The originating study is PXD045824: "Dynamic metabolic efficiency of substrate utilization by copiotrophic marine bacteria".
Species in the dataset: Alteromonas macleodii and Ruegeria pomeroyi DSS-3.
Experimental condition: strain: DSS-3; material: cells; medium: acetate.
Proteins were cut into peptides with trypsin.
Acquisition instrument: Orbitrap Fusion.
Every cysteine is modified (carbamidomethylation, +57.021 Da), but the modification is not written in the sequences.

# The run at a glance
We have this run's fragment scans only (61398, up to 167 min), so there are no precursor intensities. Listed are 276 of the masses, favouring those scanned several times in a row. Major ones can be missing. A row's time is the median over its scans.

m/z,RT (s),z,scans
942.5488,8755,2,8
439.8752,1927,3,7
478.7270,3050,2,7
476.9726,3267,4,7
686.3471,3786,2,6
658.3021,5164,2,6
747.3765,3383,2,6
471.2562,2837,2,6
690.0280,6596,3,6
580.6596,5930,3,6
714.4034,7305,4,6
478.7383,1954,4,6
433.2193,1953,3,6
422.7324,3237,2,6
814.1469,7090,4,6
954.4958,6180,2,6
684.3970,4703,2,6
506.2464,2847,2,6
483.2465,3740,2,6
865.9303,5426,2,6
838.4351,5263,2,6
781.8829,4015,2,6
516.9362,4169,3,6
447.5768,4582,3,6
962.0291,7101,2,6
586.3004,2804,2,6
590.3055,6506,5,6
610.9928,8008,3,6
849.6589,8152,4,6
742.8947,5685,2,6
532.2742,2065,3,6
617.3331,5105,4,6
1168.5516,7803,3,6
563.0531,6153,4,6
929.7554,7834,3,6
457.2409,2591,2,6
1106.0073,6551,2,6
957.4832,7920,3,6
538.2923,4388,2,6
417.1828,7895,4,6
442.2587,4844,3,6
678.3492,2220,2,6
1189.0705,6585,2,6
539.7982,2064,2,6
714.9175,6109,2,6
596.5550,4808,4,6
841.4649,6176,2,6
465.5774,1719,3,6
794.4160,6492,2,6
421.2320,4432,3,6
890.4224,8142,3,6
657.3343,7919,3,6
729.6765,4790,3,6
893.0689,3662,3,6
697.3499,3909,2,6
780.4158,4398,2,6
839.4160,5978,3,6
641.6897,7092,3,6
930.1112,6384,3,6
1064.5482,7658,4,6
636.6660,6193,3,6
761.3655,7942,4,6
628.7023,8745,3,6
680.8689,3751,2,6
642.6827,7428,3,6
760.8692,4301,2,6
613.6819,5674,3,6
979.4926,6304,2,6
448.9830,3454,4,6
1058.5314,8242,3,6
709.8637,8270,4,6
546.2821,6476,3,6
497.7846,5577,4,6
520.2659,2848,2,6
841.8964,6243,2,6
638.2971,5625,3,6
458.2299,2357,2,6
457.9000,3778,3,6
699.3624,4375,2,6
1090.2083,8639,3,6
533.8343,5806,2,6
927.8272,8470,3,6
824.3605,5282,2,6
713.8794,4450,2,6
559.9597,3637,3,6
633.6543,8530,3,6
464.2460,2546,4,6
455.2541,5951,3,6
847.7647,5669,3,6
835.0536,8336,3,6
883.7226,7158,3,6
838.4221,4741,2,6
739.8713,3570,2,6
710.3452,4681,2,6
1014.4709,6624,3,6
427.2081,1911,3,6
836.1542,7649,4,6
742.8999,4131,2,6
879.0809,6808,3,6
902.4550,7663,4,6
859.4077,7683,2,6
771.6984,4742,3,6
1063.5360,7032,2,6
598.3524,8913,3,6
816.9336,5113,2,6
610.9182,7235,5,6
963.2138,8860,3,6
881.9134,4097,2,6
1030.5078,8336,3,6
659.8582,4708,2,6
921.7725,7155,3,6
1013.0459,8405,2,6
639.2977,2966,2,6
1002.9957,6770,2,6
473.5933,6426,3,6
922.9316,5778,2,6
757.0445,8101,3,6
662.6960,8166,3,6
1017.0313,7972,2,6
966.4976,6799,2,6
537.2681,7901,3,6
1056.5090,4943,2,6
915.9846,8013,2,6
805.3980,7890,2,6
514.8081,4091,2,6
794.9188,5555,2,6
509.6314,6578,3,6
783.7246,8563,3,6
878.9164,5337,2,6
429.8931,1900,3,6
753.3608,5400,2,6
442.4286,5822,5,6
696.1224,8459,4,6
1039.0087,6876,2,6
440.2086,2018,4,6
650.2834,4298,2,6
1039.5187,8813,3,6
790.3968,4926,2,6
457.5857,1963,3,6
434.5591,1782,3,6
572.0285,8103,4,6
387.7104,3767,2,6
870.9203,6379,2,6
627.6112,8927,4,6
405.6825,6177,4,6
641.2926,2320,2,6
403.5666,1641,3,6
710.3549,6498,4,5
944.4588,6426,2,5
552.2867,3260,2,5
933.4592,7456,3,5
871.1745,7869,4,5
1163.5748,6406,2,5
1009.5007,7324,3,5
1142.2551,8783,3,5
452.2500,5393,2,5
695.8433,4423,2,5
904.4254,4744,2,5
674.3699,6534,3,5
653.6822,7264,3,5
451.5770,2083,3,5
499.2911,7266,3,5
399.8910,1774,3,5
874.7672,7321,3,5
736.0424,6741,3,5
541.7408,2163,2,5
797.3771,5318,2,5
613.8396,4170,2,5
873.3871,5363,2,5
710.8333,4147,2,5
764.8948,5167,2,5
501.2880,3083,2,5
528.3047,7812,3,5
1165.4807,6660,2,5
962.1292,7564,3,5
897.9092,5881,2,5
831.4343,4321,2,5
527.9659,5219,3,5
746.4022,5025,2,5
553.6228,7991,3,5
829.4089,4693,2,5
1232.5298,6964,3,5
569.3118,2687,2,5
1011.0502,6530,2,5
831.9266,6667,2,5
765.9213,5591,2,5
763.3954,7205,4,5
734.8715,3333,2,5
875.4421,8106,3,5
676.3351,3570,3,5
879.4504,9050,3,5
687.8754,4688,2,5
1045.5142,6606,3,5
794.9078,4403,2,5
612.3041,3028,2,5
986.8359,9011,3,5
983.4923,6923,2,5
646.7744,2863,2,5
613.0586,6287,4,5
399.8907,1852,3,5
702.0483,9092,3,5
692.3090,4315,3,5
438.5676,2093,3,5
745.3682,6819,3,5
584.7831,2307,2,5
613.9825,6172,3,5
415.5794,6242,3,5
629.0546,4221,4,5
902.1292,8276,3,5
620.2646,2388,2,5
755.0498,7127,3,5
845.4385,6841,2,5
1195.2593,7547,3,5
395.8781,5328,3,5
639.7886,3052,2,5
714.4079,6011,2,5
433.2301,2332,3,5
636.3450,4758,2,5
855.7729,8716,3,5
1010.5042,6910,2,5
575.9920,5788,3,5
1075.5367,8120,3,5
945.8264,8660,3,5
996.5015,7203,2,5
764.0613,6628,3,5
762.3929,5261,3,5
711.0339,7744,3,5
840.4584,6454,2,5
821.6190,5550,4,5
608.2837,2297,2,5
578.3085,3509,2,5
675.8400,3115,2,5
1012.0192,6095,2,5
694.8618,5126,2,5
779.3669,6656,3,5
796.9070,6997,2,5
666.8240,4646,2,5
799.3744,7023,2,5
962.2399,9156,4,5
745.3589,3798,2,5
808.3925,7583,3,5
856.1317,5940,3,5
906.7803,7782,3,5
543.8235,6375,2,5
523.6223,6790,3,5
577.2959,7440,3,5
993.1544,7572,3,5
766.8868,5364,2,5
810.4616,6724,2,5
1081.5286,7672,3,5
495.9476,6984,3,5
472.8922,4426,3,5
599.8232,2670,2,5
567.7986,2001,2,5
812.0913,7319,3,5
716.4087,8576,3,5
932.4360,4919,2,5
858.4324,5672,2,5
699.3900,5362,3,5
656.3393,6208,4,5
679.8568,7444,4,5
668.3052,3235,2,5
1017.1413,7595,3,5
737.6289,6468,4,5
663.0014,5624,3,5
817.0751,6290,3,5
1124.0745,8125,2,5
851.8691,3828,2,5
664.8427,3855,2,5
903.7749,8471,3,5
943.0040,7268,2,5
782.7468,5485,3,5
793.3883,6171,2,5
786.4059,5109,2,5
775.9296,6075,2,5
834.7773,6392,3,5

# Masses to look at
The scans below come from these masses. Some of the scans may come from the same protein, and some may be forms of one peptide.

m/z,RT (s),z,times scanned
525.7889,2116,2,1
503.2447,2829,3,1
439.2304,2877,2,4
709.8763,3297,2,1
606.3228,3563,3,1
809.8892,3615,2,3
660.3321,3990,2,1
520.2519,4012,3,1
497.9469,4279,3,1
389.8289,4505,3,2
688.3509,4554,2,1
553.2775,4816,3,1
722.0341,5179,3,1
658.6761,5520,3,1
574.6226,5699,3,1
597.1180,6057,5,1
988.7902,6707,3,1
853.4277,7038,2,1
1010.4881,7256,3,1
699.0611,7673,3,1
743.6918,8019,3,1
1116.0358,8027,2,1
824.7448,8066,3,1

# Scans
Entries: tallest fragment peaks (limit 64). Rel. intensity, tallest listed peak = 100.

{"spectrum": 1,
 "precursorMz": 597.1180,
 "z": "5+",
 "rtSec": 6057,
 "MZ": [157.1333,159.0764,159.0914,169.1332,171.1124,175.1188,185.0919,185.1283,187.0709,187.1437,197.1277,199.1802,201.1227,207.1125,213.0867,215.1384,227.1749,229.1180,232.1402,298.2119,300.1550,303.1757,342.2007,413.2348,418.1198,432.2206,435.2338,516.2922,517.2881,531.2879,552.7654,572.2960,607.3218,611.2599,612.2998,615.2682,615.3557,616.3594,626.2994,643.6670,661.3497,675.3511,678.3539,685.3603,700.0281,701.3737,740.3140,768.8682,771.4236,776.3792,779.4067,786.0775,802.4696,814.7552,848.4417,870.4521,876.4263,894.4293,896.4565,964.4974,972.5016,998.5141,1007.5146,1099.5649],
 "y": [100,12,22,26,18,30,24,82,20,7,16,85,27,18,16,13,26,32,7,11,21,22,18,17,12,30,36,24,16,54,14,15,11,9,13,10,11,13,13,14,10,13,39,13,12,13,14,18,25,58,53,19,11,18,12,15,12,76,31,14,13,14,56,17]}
Explained peaks:
175.1188 → y1+ +R
435.2338 → y3+ +PY
572.2960 → y4+ +H
870.4521 → y7+ +GQL
998.5141 → y8+ +Q
1099.5649 → y9+ +T
675.3511 → y11++ +HL
964.4974 → y17++
700.0281 → y19+++ +GL
814.7552 → y23+++
848.4417 → y24+++ +T
227.1749 → b2+ +LI
342.2007 → b3+ +D
199.1802 → a2+
Putative IDs:
  LIDPTSGSIGLHGAEIAHLTQGQLHPYR | 90%

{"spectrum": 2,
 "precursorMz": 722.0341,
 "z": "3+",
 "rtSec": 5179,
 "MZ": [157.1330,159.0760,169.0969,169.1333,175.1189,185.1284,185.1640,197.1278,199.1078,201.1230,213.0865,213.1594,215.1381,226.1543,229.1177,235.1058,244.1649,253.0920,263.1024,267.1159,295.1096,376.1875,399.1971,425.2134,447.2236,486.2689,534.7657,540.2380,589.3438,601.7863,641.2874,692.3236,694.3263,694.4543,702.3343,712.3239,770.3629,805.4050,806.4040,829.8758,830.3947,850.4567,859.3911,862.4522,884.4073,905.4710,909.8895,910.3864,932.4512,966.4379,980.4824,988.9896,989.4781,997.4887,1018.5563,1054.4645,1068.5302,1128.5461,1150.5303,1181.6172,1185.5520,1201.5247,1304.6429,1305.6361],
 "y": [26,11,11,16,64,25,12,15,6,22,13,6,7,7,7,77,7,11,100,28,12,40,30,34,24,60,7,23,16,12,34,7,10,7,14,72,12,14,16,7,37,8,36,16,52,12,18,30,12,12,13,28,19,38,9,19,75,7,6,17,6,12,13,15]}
Explained peaks:
175.1189 → y1+ +R
486.2689 → y4+ +PVD
702.3343 → y6+ +TD
830.3947 → y8+ +GA
589.3438 → b6+
862.4522 → b8+ +LC
1018.5563 → b10+ +VG
1128.5461 → y12-H2O+
1185.5520 → y13-H2O+
Putative IDs:
  HPAGLILCVGGTGTGATDPVDR | 90%

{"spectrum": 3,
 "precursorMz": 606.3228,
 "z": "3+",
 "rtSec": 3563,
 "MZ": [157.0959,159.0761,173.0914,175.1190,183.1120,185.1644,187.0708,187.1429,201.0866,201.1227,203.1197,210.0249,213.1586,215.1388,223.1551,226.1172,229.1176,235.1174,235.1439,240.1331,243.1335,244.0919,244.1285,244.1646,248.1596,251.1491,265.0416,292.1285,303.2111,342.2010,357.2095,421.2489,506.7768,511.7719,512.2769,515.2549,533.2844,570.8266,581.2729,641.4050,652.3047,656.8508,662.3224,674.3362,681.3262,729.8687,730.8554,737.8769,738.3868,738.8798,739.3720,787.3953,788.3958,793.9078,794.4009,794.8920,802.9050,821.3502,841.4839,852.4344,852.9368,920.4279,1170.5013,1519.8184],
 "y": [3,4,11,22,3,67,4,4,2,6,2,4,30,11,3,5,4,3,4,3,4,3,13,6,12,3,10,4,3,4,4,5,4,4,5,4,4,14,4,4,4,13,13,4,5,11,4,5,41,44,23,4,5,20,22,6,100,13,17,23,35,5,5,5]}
Explained peaks:
244.1646 → y2+ +PK
641.4050 → y5+ +LQR
570.8266 → y9++
656.8508 → y11++ +GD
738.3868 → y12++ +Y
802.9050 → y13++ +E
852.4344 → y14++ +V
213.1586 → b2+ +IV
342.2010 → b3+ +E
787.3953 → b13++
729.8687 → y12-NH3++
185.1644 → a2+
201.1227 → int(VE-CO)
229.1176 → int(VE)
852.9368 → y14++ isotope
Putative IDs:
  IVEYGDRDEVLQRPK | 99%

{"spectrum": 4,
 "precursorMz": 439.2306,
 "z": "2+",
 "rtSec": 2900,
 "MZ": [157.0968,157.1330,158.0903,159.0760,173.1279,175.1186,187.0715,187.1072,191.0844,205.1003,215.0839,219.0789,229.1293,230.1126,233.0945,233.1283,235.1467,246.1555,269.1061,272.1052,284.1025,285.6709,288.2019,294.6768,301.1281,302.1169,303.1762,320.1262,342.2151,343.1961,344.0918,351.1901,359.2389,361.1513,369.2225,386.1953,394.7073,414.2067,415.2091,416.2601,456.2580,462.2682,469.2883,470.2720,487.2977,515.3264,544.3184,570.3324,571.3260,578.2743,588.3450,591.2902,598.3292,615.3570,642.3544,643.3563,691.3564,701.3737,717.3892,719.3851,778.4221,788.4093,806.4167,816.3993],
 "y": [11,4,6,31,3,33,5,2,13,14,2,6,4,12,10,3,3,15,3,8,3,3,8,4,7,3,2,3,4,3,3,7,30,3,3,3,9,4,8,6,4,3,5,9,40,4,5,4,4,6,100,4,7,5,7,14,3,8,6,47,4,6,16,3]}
Explained peaks:
175.1186 → y1+ +R
246.1555 → y2+ +A
359.2389 → y3+ +L
487.2977 → y4+ +Q
588.3450 → y5+ +T
294.6768 → y5++
719.3851 → y6+ +M
806.4167 → y7+ +S
159.0760 → b2+ +AS
158.0903 → y1-NH3+
229.1293 → y2-NH3+
342.2151 → y3-NH3+
469.2883 → y4-H2O+
470.2720 → y4-NH3+
570.3324 → y5-H2O+
285.6709 → y5-H2O++
701.3737 → y6-H2O+
351.1901 → y6-H2O++
788.4093 → y7-H2O+
394.7073 → y7-H2O++
272.1052 → b3-H2O+
191.0844 → int(SM-CO)
219.0789 → int(SM)
230.1126 → int(TQ)
343.1961 → int(TQL)
361.1513 → int(MTQ)
Putative IDs:
  ASMTQLAR | 99%
Another precursor seems to contribute: TMSVSPPR/2 at m/z 437.72, with b2+ 233.0945, b3+ 320.1262, y3+ 369.2225, y4+ 456.2580, y6+ 642.3544

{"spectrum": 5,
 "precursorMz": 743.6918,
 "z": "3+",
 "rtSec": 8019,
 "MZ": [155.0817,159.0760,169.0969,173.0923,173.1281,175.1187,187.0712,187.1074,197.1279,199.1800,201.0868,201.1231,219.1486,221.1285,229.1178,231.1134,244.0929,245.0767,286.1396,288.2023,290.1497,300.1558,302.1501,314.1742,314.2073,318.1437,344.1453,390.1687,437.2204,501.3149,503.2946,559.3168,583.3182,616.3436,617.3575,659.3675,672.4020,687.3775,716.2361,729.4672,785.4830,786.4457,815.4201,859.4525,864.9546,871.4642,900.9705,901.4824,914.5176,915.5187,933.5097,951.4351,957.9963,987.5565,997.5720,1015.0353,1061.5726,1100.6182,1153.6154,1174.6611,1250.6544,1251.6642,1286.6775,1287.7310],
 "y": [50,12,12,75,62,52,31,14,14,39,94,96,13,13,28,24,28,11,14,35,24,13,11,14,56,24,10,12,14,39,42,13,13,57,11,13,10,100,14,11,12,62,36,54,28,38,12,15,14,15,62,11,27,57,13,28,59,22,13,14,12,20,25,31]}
Explained peaks:
175.1187 → y1+ +R
501.3149 → y4+ +QVV
616.3436 → y5+ +D
687.3775 → y6+ +A
786.4457 → y7+ +V
933.5097 → y8+ +F
1250.6544 → y11+ +PGY
231.1134 → b2-H2O+
302.1501 → b3-H2O+
221.1285 → a2+
286.1396 → int(VAD)
318.1437 → int(PGY)
Putative IDs:
  FTAYSDFFPGYFVADQVVR | 90%
Another precursor seems to contribute: TVLIM(ox)ELINNIAK/2 at m/z 744.43, with b2+ 201.1231, b3+ 314.2073, y5+ 559.3168, y6+ 672.4020, y7+ 785.4830, y9+ 1061.5726, y11+ 1287.7310

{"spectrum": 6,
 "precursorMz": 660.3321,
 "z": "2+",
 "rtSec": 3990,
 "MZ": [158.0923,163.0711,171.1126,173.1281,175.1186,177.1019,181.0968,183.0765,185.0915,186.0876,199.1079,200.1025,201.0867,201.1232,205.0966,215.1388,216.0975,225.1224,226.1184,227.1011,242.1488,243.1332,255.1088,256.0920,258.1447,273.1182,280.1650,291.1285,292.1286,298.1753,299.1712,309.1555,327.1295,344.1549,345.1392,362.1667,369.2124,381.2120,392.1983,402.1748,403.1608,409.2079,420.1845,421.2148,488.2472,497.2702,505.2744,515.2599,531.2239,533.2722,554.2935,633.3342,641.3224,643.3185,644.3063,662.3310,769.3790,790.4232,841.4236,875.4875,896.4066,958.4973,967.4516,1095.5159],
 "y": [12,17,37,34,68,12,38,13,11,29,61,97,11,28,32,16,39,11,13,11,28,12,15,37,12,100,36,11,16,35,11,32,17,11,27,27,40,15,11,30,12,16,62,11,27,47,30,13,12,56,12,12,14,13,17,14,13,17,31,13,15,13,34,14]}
Explained peaks:
163.0711 → y2+ +GS
291.1285 → y3+ +Q
362.1667 → y4+ +A
205.0966 → b2+ +FG
292.1286 → b3+ +S
420.1845 → b4+ +Q
533.2722 → b5+ +I
958.4973 → b9+
273.1182 → y3-H2O+
344.1549 → y4-H2O+
345.1392 → y4-NH3+
641.3224 → y7-H2O+
769.3790 → y8-H2O+
402.1748 → b4-H2O+
403.1608 → b4-NH3+
515.2599 → b5-H2O+
643.3185 → b6-H2O+
644.3063 → b6-NH3+
841.4236 → b8-H2O+
177.1019 → a2+
505.2744 → a5+
280.1650 → int(PTV-H2O)
298.1753 → int(PTV)
299.1712 → int(VAQ)
369.2124 → int(PTVA)
497.2702 → int(PTVAQ)
554.2935 → int(PTVAQG)
Putative IDs:
  FGSQIQPTVAQGS | 99%

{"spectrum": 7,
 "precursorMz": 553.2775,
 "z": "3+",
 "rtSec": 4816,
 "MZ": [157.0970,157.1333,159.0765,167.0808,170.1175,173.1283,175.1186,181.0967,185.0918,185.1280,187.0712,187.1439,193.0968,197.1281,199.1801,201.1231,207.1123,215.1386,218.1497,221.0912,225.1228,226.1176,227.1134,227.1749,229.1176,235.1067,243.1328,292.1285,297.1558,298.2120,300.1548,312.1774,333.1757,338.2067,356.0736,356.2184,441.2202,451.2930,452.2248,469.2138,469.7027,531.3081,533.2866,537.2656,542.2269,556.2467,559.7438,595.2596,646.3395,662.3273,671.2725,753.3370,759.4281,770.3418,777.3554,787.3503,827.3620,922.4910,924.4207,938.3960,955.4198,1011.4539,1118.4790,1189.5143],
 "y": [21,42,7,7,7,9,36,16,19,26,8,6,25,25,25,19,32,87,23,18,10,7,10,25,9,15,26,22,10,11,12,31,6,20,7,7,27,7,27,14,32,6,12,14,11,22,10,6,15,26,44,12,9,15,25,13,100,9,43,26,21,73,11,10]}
Explained peaks:
175.1186 → y1+ +R
312.1774 → y2+ +H
441.2202 → y3+ +E
556.2467 → y4+ +D
671.2725 → y5+ +D
770.3418 → y6+ +V
827.3620 → y7+ +G
955.4198 → y8+ +Q
1118.4790 → y9+ +Y
559.7438 → y9++
1189.5143 → y10+ +A
595.2596 → y10++
243.1328 → b2+ +EI
356.2184 → b3+ +L
938.3960 → y8-NH3+
469.2138 → y8-H2O++
469.7027 → y8-NH3++
225.1228 → b2-H2O+
338.2067 → b3-H2O+
451.2930 → b4-H2O+
215.1386 → a2+
157.0970 → int(GV)
157.1333 → int(LA-CO)
185.1280 → int(LA)
199.1801 → int(IL-CO)
207.1123 → int(AY-CO)
227.1749 → int(IL)
235.1067 → int(AY)
292.1285 → int(YQ)
298.2120 → int(LLA)
Putative IDs:
  EILLAYQGVDDEHR | 99%

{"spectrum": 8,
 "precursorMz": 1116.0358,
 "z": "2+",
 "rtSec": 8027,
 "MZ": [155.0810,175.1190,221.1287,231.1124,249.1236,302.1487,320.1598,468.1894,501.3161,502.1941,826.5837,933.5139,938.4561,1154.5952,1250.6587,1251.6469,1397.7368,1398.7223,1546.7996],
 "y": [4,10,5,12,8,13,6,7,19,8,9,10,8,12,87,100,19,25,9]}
Explained peaks:
175.1190 → y1+ +R
501.3161 → y4+ +QVV
933.5139 → y8+
1250.6587 → y11+ +PGY
1397.7368 → y12+ +F
249.1236 → b2+ +FT
320.1598 → b3+ +A
231.1124 → b2-H2O+
302.1487 → b3-H2O+
221.1287 → a2+
155.0810 → int(PG)
Putative IDs:
  FTAYSDFFPGYFVADQVVR picked at isotope +2 | 90%

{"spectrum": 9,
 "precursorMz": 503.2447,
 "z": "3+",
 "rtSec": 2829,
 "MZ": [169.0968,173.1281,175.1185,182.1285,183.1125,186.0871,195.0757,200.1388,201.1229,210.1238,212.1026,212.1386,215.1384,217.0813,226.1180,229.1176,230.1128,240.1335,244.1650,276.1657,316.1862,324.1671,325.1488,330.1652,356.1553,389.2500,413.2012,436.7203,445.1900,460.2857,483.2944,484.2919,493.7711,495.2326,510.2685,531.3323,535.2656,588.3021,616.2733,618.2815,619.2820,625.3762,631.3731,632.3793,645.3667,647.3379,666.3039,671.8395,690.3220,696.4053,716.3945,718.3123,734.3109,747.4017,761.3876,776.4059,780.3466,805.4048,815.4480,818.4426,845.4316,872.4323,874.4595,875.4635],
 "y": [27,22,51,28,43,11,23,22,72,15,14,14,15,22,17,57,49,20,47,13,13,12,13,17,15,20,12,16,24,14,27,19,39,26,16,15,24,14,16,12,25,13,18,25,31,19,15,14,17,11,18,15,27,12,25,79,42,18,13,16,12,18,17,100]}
Explained peaks:
175.1185 → y1+ +R
276.1657 → y2+ +T
510.2685 → y4+ +AY
647.3379 → y5+ +H
324.1671 → y5++
872.4323 → y7+ +PQ
436.7203 → y7++
666.3039 → b11++
210.1238 → b2-H2O+
616.2733 → b5-H2O+
200.1388 → a2+
Putative IDs:
  QVYQDPQHAYTR picked at isotope +2 | 60%

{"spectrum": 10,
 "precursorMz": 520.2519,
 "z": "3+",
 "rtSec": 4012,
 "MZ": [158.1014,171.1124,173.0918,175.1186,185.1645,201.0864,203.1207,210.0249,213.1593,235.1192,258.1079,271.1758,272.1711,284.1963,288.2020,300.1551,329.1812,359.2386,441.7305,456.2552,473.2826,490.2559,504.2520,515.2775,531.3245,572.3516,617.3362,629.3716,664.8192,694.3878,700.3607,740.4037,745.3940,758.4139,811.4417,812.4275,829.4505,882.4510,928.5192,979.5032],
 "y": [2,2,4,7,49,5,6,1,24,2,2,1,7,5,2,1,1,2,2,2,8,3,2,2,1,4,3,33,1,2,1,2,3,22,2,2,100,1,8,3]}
Explained peaks:
175.1186 → y1+ +R
504.2520 → y5+
617.3362 → y6+ +L
745.3940 → y7+ +Q
882.4510 → y8+ +H
441.7305 → y8++
979.5032 → y9+ +P
490.2559 → y9++
664.8192 → y12++ +DSF
203.1207 → a2+
Putative IDs:
  MVDSFPHQLSGGQR | 90%

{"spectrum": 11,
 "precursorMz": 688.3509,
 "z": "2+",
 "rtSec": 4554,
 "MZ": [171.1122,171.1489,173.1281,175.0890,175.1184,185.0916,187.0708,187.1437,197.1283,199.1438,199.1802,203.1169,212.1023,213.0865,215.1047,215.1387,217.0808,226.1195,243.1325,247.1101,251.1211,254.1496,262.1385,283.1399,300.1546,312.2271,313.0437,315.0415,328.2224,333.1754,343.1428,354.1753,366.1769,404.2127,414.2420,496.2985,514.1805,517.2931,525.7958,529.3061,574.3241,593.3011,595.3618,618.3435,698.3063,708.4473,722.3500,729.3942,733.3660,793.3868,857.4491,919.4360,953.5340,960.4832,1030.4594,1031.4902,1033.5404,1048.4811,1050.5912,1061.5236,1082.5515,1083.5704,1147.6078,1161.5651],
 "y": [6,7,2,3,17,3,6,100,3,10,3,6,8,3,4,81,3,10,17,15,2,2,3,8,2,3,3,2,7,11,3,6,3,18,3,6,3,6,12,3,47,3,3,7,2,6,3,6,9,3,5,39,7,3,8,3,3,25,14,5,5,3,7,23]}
Explained peaks:
262.1385 → y2+ +DK
333.1754 → y3+ +A
404.2127 → y4+ +A
517.2931 → y5+ +L
618.3435 → y6+ +T
733.3660 → y7+ +D
919.4360 → y9+ +GE
1048.4811 → y10+ +E
1161.5651 → y11+ +L
215.1387 → b2+ +TL
328.2224 → b3+ +L
1030.4594 → y10-H2O+
197.1283 → b2-H2O+
187.1437 → a2+
187.0708 → int(EG)
217.0808 → int(DT)
243.1325 → int(LE)
300.1546 → int(LEG)
Putative IDs:
  TLLEGEDTLAADK | 99%

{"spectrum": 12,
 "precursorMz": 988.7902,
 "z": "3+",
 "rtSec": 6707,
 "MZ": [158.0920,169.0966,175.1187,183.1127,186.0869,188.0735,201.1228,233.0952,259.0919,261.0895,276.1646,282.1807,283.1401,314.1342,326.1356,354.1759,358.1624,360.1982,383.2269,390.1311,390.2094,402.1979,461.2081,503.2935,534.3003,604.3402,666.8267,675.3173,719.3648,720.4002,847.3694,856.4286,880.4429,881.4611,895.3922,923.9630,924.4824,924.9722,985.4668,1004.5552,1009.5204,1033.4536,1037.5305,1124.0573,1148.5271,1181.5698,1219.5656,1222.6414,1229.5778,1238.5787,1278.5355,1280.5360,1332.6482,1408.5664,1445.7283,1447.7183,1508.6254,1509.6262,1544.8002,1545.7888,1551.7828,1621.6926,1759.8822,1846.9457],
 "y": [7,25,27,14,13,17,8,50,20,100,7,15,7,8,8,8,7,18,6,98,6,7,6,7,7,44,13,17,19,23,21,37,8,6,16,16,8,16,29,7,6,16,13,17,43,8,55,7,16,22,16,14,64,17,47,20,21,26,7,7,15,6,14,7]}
Explained peaks:
175.1187 → y1+ +R
276.1646 → y2+ +T
390.2094 → y3+ +N
503.2935 → y4+ +L
604.3402 → y5+ +T
719.3648 → y6+ +D
856.4286 → y7+ +H
985.4668 → y8+ +E
1148.5271 → y9+ +Y
1219.5656 → y10+ +A
1332.6482 → y11+ +L
666.8267 → y11++
1445.7283 → y12+ +I
1544.8002 → y13+ +V
1759.8822 → y15+ +TN
880.4429 → y15++
1846.9457 → y16+ +S
923.9630 → y16++
1037.5305 → y19++ +GGL
1238.5787 → y23++
261.0895 → b2+ +ME
390.1311 → b3+ +E
158.0920 → y1-NH3+
1229.5778 → y23-H2O++
233.0952 → a2+
183.1127 → int(LS-H2O)
201.1228 → int(LS)
259.0919 → int(EE)
358.1624 → int(EEV)
402.1979 → int(STNV)
Putative IDs:
  MEEVDDGN(deam)GGLSTNVILAYEHDTLNTR | 90%

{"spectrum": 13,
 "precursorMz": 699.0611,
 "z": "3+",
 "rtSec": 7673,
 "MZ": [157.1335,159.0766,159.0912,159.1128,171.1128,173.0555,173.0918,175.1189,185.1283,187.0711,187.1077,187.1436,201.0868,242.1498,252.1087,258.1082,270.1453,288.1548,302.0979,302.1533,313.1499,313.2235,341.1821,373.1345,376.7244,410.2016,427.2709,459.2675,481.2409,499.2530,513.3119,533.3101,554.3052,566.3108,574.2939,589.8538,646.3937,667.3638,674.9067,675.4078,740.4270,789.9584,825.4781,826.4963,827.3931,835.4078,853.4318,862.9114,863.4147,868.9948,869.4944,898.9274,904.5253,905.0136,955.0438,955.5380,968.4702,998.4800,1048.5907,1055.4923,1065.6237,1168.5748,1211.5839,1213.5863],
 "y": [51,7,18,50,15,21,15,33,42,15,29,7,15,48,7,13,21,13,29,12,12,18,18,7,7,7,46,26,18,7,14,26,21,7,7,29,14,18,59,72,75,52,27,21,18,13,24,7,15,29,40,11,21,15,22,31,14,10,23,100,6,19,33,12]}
Explained peaks:
175.1189 → y1+ +R
513.3119 → y5+
427.2709 → y8++ +ALR
1065.6237 → y10+ +PD
533.3101 → y10++
589.8538 → y11++ +L
646.3937 → y12++ +L
674.9067 → y13++ +G
740.4270 → y14++ +M
789.9584 → y15++ +V
825.4781 → y16++ +A
868.9948 → y17++ +S
955.0438 → y19++ +TA
187.1077 → b2+ +SV
288.1548 → b3+ +T
1048.5907 → y10-NH3+
270.1453 → b3-H2O+
341.1821 → b4-H2O+
499.2530 → b6-H2O+
159.1128 → a2+
157.1335 → int(AL-CO)
159.0766 → int(AS)
171.1128 → int(AV)
173.0918 → int(TA)
185.1283 → int(AL)
187.0711 → int(DA)
242.1498 → int(IAG)
302.1533 → int(AVM)
675.4078 → y13++ isotope
869.4944 → y17++ isotope
955.5380 → y19++ isotope
Putative IDs:
  SVTASAVMGLLPDALRPIAGR | 99%
Another precursor seems to contribute: DGEAASFGGHIGYNFDLGNR/3 at m/z 699.65, with b2+ 173.0555, b3+ 302.0979, b4+ 373.1345, y4+ 459.2675, y5+ 574.2939, y7+ 835.4078, y9+ 1055.4923, y10+ 1168.5748

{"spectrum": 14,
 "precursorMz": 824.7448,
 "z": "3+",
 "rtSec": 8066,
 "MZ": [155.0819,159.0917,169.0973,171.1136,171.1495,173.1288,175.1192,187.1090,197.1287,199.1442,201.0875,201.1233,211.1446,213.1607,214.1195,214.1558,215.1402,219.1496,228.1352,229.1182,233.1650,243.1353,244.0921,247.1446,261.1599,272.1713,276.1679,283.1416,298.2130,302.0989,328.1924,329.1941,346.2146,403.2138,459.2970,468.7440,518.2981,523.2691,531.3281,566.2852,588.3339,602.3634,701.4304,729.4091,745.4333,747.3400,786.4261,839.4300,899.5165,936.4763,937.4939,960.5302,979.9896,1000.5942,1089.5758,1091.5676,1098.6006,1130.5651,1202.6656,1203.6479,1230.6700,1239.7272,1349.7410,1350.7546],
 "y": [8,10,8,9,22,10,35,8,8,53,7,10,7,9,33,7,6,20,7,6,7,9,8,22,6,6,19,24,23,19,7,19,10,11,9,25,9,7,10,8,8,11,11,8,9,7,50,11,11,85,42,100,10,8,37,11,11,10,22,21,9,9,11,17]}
Explained peaks:
175.1192 → y1+ +R
272.1713 → y2+ +P
329.1941 → y3+ +G
729.4091 → y6+ +WTL
786.4261 → y7+ +G
899.5165 → y8+ +L
1098.6006 → y10+ +AQ
201.1233 → b2+ +SI
173.1288 → a2+
159.0917 → W immonium
Putative IDs:
  SIDDAVFDPGGAVEAQLGWTLGPR picked at isotope +1 | 90%

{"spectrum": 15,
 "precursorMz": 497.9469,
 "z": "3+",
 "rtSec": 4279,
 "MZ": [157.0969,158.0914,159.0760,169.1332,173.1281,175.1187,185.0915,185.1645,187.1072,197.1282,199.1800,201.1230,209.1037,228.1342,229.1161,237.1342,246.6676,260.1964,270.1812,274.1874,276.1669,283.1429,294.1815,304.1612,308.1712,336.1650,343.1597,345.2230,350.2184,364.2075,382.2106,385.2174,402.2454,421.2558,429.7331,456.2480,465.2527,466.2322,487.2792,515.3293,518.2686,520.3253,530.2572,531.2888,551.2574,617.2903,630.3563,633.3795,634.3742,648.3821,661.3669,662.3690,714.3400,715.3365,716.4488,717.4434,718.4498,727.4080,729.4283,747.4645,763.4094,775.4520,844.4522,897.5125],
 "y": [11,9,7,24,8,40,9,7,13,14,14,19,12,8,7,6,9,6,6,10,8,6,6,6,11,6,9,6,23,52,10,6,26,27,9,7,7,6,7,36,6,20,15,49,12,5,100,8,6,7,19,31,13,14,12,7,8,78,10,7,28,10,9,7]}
Explained peaks:
175.1187 → y1+ +R
274.1874 → y2+ +V
402.2454 → y3+ +Q
515.3293 → y4+ +L
630.3563 → y5+ +D
729.4283 → y6+ +V
844.4522 → y7+ +D
350.2184 → b3+ +IVH
421.2558 → b4+ +A
520.3253 → b5+ +V
648.3821 → b6+ +Q
763.4094 → b7+ +D
382.2106 → b7++
158.0914 → y1-NH3+
385.2174 → y3-NH3+
185.1645 → a2+
308.1712 → int(VHA)
343.1597 → int(VQD)
456.2480 → int(VDLQ)
Putative IDs:
  IVHAVQDVDLQVR | 99%
Another precursor seems to contribute: VGLPVGEVAR/2 at m/z 498.79, with b2+ 157.0969, b3+ 270.1812, y3+ 345.2230, y5+ 531.2888, y7+ 727.4080, y9+ 897.5125

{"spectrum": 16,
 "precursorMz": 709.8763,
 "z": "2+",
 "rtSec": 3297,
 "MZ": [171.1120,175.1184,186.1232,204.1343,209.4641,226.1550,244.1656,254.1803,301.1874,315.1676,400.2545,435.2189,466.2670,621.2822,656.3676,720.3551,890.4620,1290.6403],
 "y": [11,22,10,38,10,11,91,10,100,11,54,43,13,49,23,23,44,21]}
Explained peaks:
204.1343 → y2+ +GK
435.2189 → y5+ +SGS
621.2822 → y7+ +GE
720.3551 → y8+ +V
890.4620 → y10+ +GI
1290.6403 → y14+
186.1232 → b2+ +KG
315.1676 → b3+ +E
171.1120 → int(LG)
Putative IDs:
  KGETLGIVGESGSGK | 99%

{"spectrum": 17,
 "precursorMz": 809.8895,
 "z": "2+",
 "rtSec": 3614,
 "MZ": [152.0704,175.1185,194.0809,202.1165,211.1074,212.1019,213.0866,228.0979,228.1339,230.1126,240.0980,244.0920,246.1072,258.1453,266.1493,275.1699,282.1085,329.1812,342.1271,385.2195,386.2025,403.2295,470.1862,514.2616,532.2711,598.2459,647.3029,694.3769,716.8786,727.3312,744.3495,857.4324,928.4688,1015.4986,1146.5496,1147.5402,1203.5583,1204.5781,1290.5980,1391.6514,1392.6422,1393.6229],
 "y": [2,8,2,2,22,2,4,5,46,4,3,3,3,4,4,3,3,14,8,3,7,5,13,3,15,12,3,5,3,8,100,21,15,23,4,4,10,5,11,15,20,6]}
Explained peaks:
275.1699 → y2+ +QK
403.2295 → y3+ +Q
532.2711 → y4+ +E
647.3029 → y5+ +D
744.3495 → y6+ +P
857.4324 → y7+ +L
928.4688 → y8+ +A
1015.4986 → y9+ +S
1146.5496 → y10+ +M
1203.5583 → y11+ +G
1290.5980 → y12+ +S
1391.6514 → y13+ +T
228.1339 → b2+ +VQ
329.1812 → b3+ +T
258.1453 → y2-NH3+
385.2195 → y3-H2O+
386.2025 → y3-NH3+
514.2616 → y4-H2O+
727.3312 → y6-NH3+
211.1074 → b2-NH3+
202.1165 → int(QT-CO)
212.1019 → int(QT-H2O)
213.0866 → int(PD)
228.0979 → int(TSG-H2O)
230.1126 → int(QT)
246.1072 → int(TSG)
342.1271 → int(PDE)
470.1862 → int(PDEQ)
598.2459 → int(PDEQQ)
Putative IDs:
  VQTSGMSALPDEQQK | 99%

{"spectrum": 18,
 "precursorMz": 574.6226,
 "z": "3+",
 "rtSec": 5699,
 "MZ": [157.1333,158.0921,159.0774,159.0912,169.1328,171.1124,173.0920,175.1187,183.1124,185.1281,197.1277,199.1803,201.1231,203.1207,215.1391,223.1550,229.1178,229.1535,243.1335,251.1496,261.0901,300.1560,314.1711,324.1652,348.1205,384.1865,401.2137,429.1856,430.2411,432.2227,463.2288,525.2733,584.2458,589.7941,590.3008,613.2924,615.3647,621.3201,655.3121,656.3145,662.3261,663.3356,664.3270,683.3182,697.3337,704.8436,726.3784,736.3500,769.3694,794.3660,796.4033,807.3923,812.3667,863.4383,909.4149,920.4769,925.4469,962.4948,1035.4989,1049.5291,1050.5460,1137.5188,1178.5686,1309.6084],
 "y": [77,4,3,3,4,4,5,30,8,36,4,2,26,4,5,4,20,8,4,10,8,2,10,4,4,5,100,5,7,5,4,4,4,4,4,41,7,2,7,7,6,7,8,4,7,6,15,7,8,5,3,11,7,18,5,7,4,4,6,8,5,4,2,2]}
Explained peaks:
175.1187 → y1+ +R
401.2137 → y3+ +PE
613.2924 → y5+ +PD
726.3784 → y6+ +L
863.4383 → y7+ +H
432.2227 → y7++
962.4948 → y8+ +V
1049.5291 → y9+ +S
525.2733 → y9++
1178.5686 → y10+ +E
589.7941 → y10++
1309.6084 → y11+ +M
655.3121 → y11++
704.8436 → y12++ +V
769.3694 → y13++ +E
185.1281 → b2+ +AI
314.1711 → b3+ +E
158.0921 → y1-NH3+
384.1865 → y3-NH3+
157.1333 → a2+
215.1391 → int(IE-CO)
223.1550 → int(HL-CO)
243.1335 → int(IE)
251.1496 → int(HL)
261.0901 → int(ME)
324.1652 → int(SVH)
348.1205 → int(MES)
463.2288 → int(HLPD)
590.3008 → y10++ isotope
Putative IDs:
  AIEVMESVHLPDPER | 99%
Another precursor seems to contribute: IDIADLEMTK/2 at m/z 574.80, with b2+ 229.1178, y6+ 736.3500, y7+ 807.3923, y8+ 920.4769, y9+ 1035.4989

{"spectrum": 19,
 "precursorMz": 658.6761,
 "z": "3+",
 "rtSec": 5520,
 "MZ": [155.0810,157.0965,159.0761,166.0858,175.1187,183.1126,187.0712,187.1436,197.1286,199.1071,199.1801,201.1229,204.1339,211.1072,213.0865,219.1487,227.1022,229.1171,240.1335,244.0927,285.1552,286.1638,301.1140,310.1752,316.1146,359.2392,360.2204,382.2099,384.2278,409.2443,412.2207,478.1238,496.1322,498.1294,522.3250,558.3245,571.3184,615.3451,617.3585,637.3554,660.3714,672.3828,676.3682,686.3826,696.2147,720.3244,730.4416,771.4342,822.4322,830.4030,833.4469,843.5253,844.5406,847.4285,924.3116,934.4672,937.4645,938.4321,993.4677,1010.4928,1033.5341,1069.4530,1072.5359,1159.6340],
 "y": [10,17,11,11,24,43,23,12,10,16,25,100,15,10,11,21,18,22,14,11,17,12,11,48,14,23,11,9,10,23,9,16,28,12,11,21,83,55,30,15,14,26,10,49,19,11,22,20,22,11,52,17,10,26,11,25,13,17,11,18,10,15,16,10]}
Explained peaks:
175.1187 → y1+ +R
359.2392 → y3+ +LA
571.3184 → y5+ +PD
286.1638 → y5++
771.4342 → y7+ +SI
672.3828 → b6+
1072.5359 → b10+
Putative IDs:
  VVRPGYPSTDMSIPDLAR | 90%
Another precursor seems to contribute: EPEKPIGNYLFAGPTGVGK/3 at m/z 658.68, with y2+ 204.1339, b2+ 227.1022, y4+ 360.2204, y6+ 558.3245, y7+ 615.3451, y8+ 686.3826, y9+ 833.4469

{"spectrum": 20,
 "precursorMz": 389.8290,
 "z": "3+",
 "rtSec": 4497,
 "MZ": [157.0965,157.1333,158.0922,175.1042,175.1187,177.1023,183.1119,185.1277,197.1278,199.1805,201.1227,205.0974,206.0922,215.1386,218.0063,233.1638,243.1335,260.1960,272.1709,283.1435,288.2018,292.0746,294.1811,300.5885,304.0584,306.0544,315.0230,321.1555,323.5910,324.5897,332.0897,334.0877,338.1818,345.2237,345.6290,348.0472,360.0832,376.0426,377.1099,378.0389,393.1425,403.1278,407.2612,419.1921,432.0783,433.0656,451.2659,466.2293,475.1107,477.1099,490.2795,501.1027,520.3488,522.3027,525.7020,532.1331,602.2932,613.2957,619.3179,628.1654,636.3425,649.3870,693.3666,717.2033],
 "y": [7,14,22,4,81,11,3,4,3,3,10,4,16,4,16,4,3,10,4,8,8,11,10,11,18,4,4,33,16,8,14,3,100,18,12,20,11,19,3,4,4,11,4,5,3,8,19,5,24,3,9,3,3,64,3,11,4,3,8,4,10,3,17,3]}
Explained peaks: no assignments
Putative IDs: none found

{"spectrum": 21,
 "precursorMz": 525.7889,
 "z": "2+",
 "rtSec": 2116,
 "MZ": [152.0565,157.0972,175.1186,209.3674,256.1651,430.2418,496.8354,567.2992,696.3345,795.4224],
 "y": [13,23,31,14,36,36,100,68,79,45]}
Explained peaks:
175.1186 → y1+ +R
430.2418 → y4+ +GPT
567.2992 → y5+ +H
157.0972 → b2+ +GV
256.1651 → b3+ +V
Putative IDs:
  GVVVEHGPTR | 99%

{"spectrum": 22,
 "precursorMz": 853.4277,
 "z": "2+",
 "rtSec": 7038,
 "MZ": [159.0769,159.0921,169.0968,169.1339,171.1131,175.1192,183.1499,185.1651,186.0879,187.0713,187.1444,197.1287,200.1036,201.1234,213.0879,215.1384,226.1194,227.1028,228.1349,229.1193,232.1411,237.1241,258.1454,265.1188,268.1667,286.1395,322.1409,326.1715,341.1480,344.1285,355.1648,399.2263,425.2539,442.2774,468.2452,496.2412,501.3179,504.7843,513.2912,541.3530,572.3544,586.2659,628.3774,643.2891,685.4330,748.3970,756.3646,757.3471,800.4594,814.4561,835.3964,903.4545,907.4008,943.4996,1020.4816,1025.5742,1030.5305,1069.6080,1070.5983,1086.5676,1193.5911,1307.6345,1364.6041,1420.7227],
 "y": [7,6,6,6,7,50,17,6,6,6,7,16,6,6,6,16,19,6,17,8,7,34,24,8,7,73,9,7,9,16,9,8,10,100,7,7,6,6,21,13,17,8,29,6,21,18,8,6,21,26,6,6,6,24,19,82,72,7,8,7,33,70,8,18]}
Explained peaks:
175.1192 → y1+ +R
232.1411 → y2+ +G
442.2774 → y4+ +PL
628.3774 → y6+ +SV
814.4561 → y7+ +W
943.4996 → y8+ +E
1030.5305 → y9+ +S
1193.5911 → y10+ +Y
1307.6345 → y11+ +N
1420.7227 → y12+ +I
286.1395 → b3+ +DGI
399.2263 → b4+ +I
425.2539 → y4-NH3+
496.2412 → b5-NH3+
258.1454 → a3+
169.1339 → int(VP-CO)
171.1131 → int(GI)
197.1287 → int(VP)
228.1349 → int(IN)
268.1667 → int(PLG)
159.0921 → W immonium
Putative IDs:
  DGIINYSEWSVPLGR | 99%

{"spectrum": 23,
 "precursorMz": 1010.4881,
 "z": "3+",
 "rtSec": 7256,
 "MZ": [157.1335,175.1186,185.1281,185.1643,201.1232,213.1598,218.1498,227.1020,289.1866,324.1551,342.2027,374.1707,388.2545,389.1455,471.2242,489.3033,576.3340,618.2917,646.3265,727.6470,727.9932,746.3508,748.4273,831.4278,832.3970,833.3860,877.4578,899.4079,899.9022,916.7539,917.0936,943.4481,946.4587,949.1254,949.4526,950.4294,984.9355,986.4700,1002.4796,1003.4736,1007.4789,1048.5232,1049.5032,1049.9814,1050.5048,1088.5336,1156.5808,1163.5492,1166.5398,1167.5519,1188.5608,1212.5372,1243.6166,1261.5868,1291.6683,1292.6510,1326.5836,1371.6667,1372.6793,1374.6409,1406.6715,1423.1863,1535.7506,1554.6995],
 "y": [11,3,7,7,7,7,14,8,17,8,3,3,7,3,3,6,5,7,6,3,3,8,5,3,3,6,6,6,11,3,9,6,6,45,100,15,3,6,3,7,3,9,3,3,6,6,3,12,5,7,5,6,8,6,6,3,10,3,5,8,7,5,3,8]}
Explained peaks:
218.1498 → y2+ +AK
289.1866 → y3+ +A
388.2545 → y4+ +V
489.3033 → y5+ +T
576.3340 → y6+ +S
748.4273 → y8+ +TA
877.4578 → y9+ +E
1048.5232 → y11+ +GN
1163.5492 → y12+ +D
646.3265 → y13++ +K
1406.6715 → y14+ +D
950.4294 → y18++
1050.5048 → y20++ +SL
1261.5868 → y23++ +FFQ
1374.6409 → y25++ +PE
185.1281 → b2+ +AL
201.1232 → y2-NH3+
157.1335 → a2+
324.1551 → int(PPE)
374.1707 → int(PEF)
389.1455 → int(CLD)
471.2242 → int(PPEF)
618.2917 → int(PPEFF)
746.3508 → int(PPEFFQ)
Putative IDs:
  ALPPEFFQSLGYCLDKDGNETASTVAAK | 99%

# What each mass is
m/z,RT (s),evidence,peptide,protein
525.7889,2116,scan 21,GVVVEHGPTR,"Oligopeptide ABC transporter, ATP-binding protein (Q5LU45)"
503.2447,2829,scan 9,QVYQDPQHAYTR picked at isotope +2 (uncertain),"Oligopeptide ABC transporter, ATP-binding protein (Q5LU45), if the peptide is right"
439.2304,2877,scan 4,ASMTQLAR,"Transcriptional regulator, TetR family (Q5LVF9)"
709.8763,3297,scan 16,KGETLGIVGESGSGK,"Oligopeptide ABC transporter, ATP-binding protein (Q5LU45)"
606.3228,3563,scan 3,IVEYGDRDEVLQRPK,"Oligopeptide ABC transporter, ATP-binding protein (Q5LU45)"
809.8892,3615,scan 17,VQTSGMSALPDEQQK,"Transcriptional regulator, TetR family (Q5LVF9)"
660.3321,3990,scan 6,FGSQIQPTVAQGS,"Oligopeptide ABC transporter, ATP-binding protein (Q5LU45)"
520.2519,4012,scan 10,MVDSFPHQLSGGQR,"Oligopeptide ABC transporter, ATP-binding protein (Q5LU45)"
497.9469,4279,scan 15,IVHAVQDVDLQVR,"Oligopeptide ABC transporter, ATP-binding protein (Q5LU45)"
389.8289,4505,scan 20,unlabelled,-
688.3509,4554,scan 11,TLLEGEDTLAADK,"Oligopeptide ABC transporter, ATP-binding protein (Q5LU45)"
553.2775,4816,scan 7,EILLAYQGVDDEHR,"Transcriptional regulator, TetR family (Q5LVF9)"
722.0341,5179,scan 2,HPAGLILCVGGTGTGATDPVDR,"Decarboxylase, pyridoxal-dependent (Q5LM77)"
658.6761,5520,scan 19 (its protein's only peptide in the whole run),VVRPGYPSTDMSIPDLAR,"Lipase, putative (Q5LV12) (rests on one peptide)"
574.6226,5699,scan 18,AIEVMESVHLPDPER,"Oligopeptide ABC transporter, ATP-binding protein (Q5LU45)"
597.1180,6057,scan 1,LIDPTSGSIGLHGAEIAHLTQGQLHPYR,"Oligopeptide ABC transporter, ATP-binding protein (Q5LU45)"
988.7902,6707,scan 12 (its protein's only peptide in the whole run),MEEVDDGN(deam)GGLSTNVILAYEHDTLNTR,Calcium-binding domain protein (Q5LW53) (rests on one peptide)
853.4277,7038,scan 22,DGIINYSEWSVPLGR,"Decarboxylase, pyridoxal-dependent (Q5LM77)"
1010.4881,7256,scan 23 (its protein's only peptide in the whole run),ALPPEFFQSLGYCLDKDGNETASTVAAK,Restriction endonuclease BglII (Q5LUX4) (rests on one peptide)
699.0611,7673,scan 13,SVTASAVMGLLPDALRPIAGR,"Oligopeptide ABC transporter, ATP-binding protein (Q5LU45)"
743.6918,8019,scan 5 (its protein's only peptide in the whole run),FTAYSDFFPGYFVADQVVR,Calcium-binding domain protein (Q5LW53) (rests on one peptide)
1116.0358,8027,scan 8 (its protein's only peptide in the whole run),FTAYSDFFPGYFVADQVVR picked at isotope +2,Calcium-binding domain protein (Q5LW53) (rests on one peptide)
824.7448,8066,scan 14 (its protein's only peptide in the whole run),SIDDAVFDPGGAVEAQLGWTLGPR picked at isotope +1,Restriction endonuclease BglII (Q5LUX4) (rests on one peptide)

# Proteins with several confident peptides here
- Scans 1, 3, 6, 10, 11, 13, 15, 16, 18 and 21: 10 peptides of Oligopeptide ABC transporter, ATP-binding protein (SPO1213, Q5LU45). These scans cover residues 60-93, 144-172, 245-259, 307-334, 344-371, 510-519 and 544-556 of its 556 residues. Scan 9 may belong here too.
- Scans 2 and 22: 2 peptides of Decarboxylase, pyridoxal-dependent (SPO3687, Q5LM77). These scans cover residues 227-248 and 331-345 of its 469 residues.
- Scans 4, 7 and 17: 3 peptides of Transcriptional regulator, TetR family (SPO0743, Q5LVF9). These scans cover residues 32-39 and 94-122 of its 198 residues.
- Scans 5, 8 and 12: 2 peptides of Calcium-binding domain protein (SPO0490, Q5LW53). These scans cover residues 192-210 and 277-303 of its 333 residues.
- Scans 14 and 23: 2 peptides of Restriction endonuclease BglII (SPO0928, Q5LUX4). These scans cover residues 4-27 and 172-199 of its 237 residues.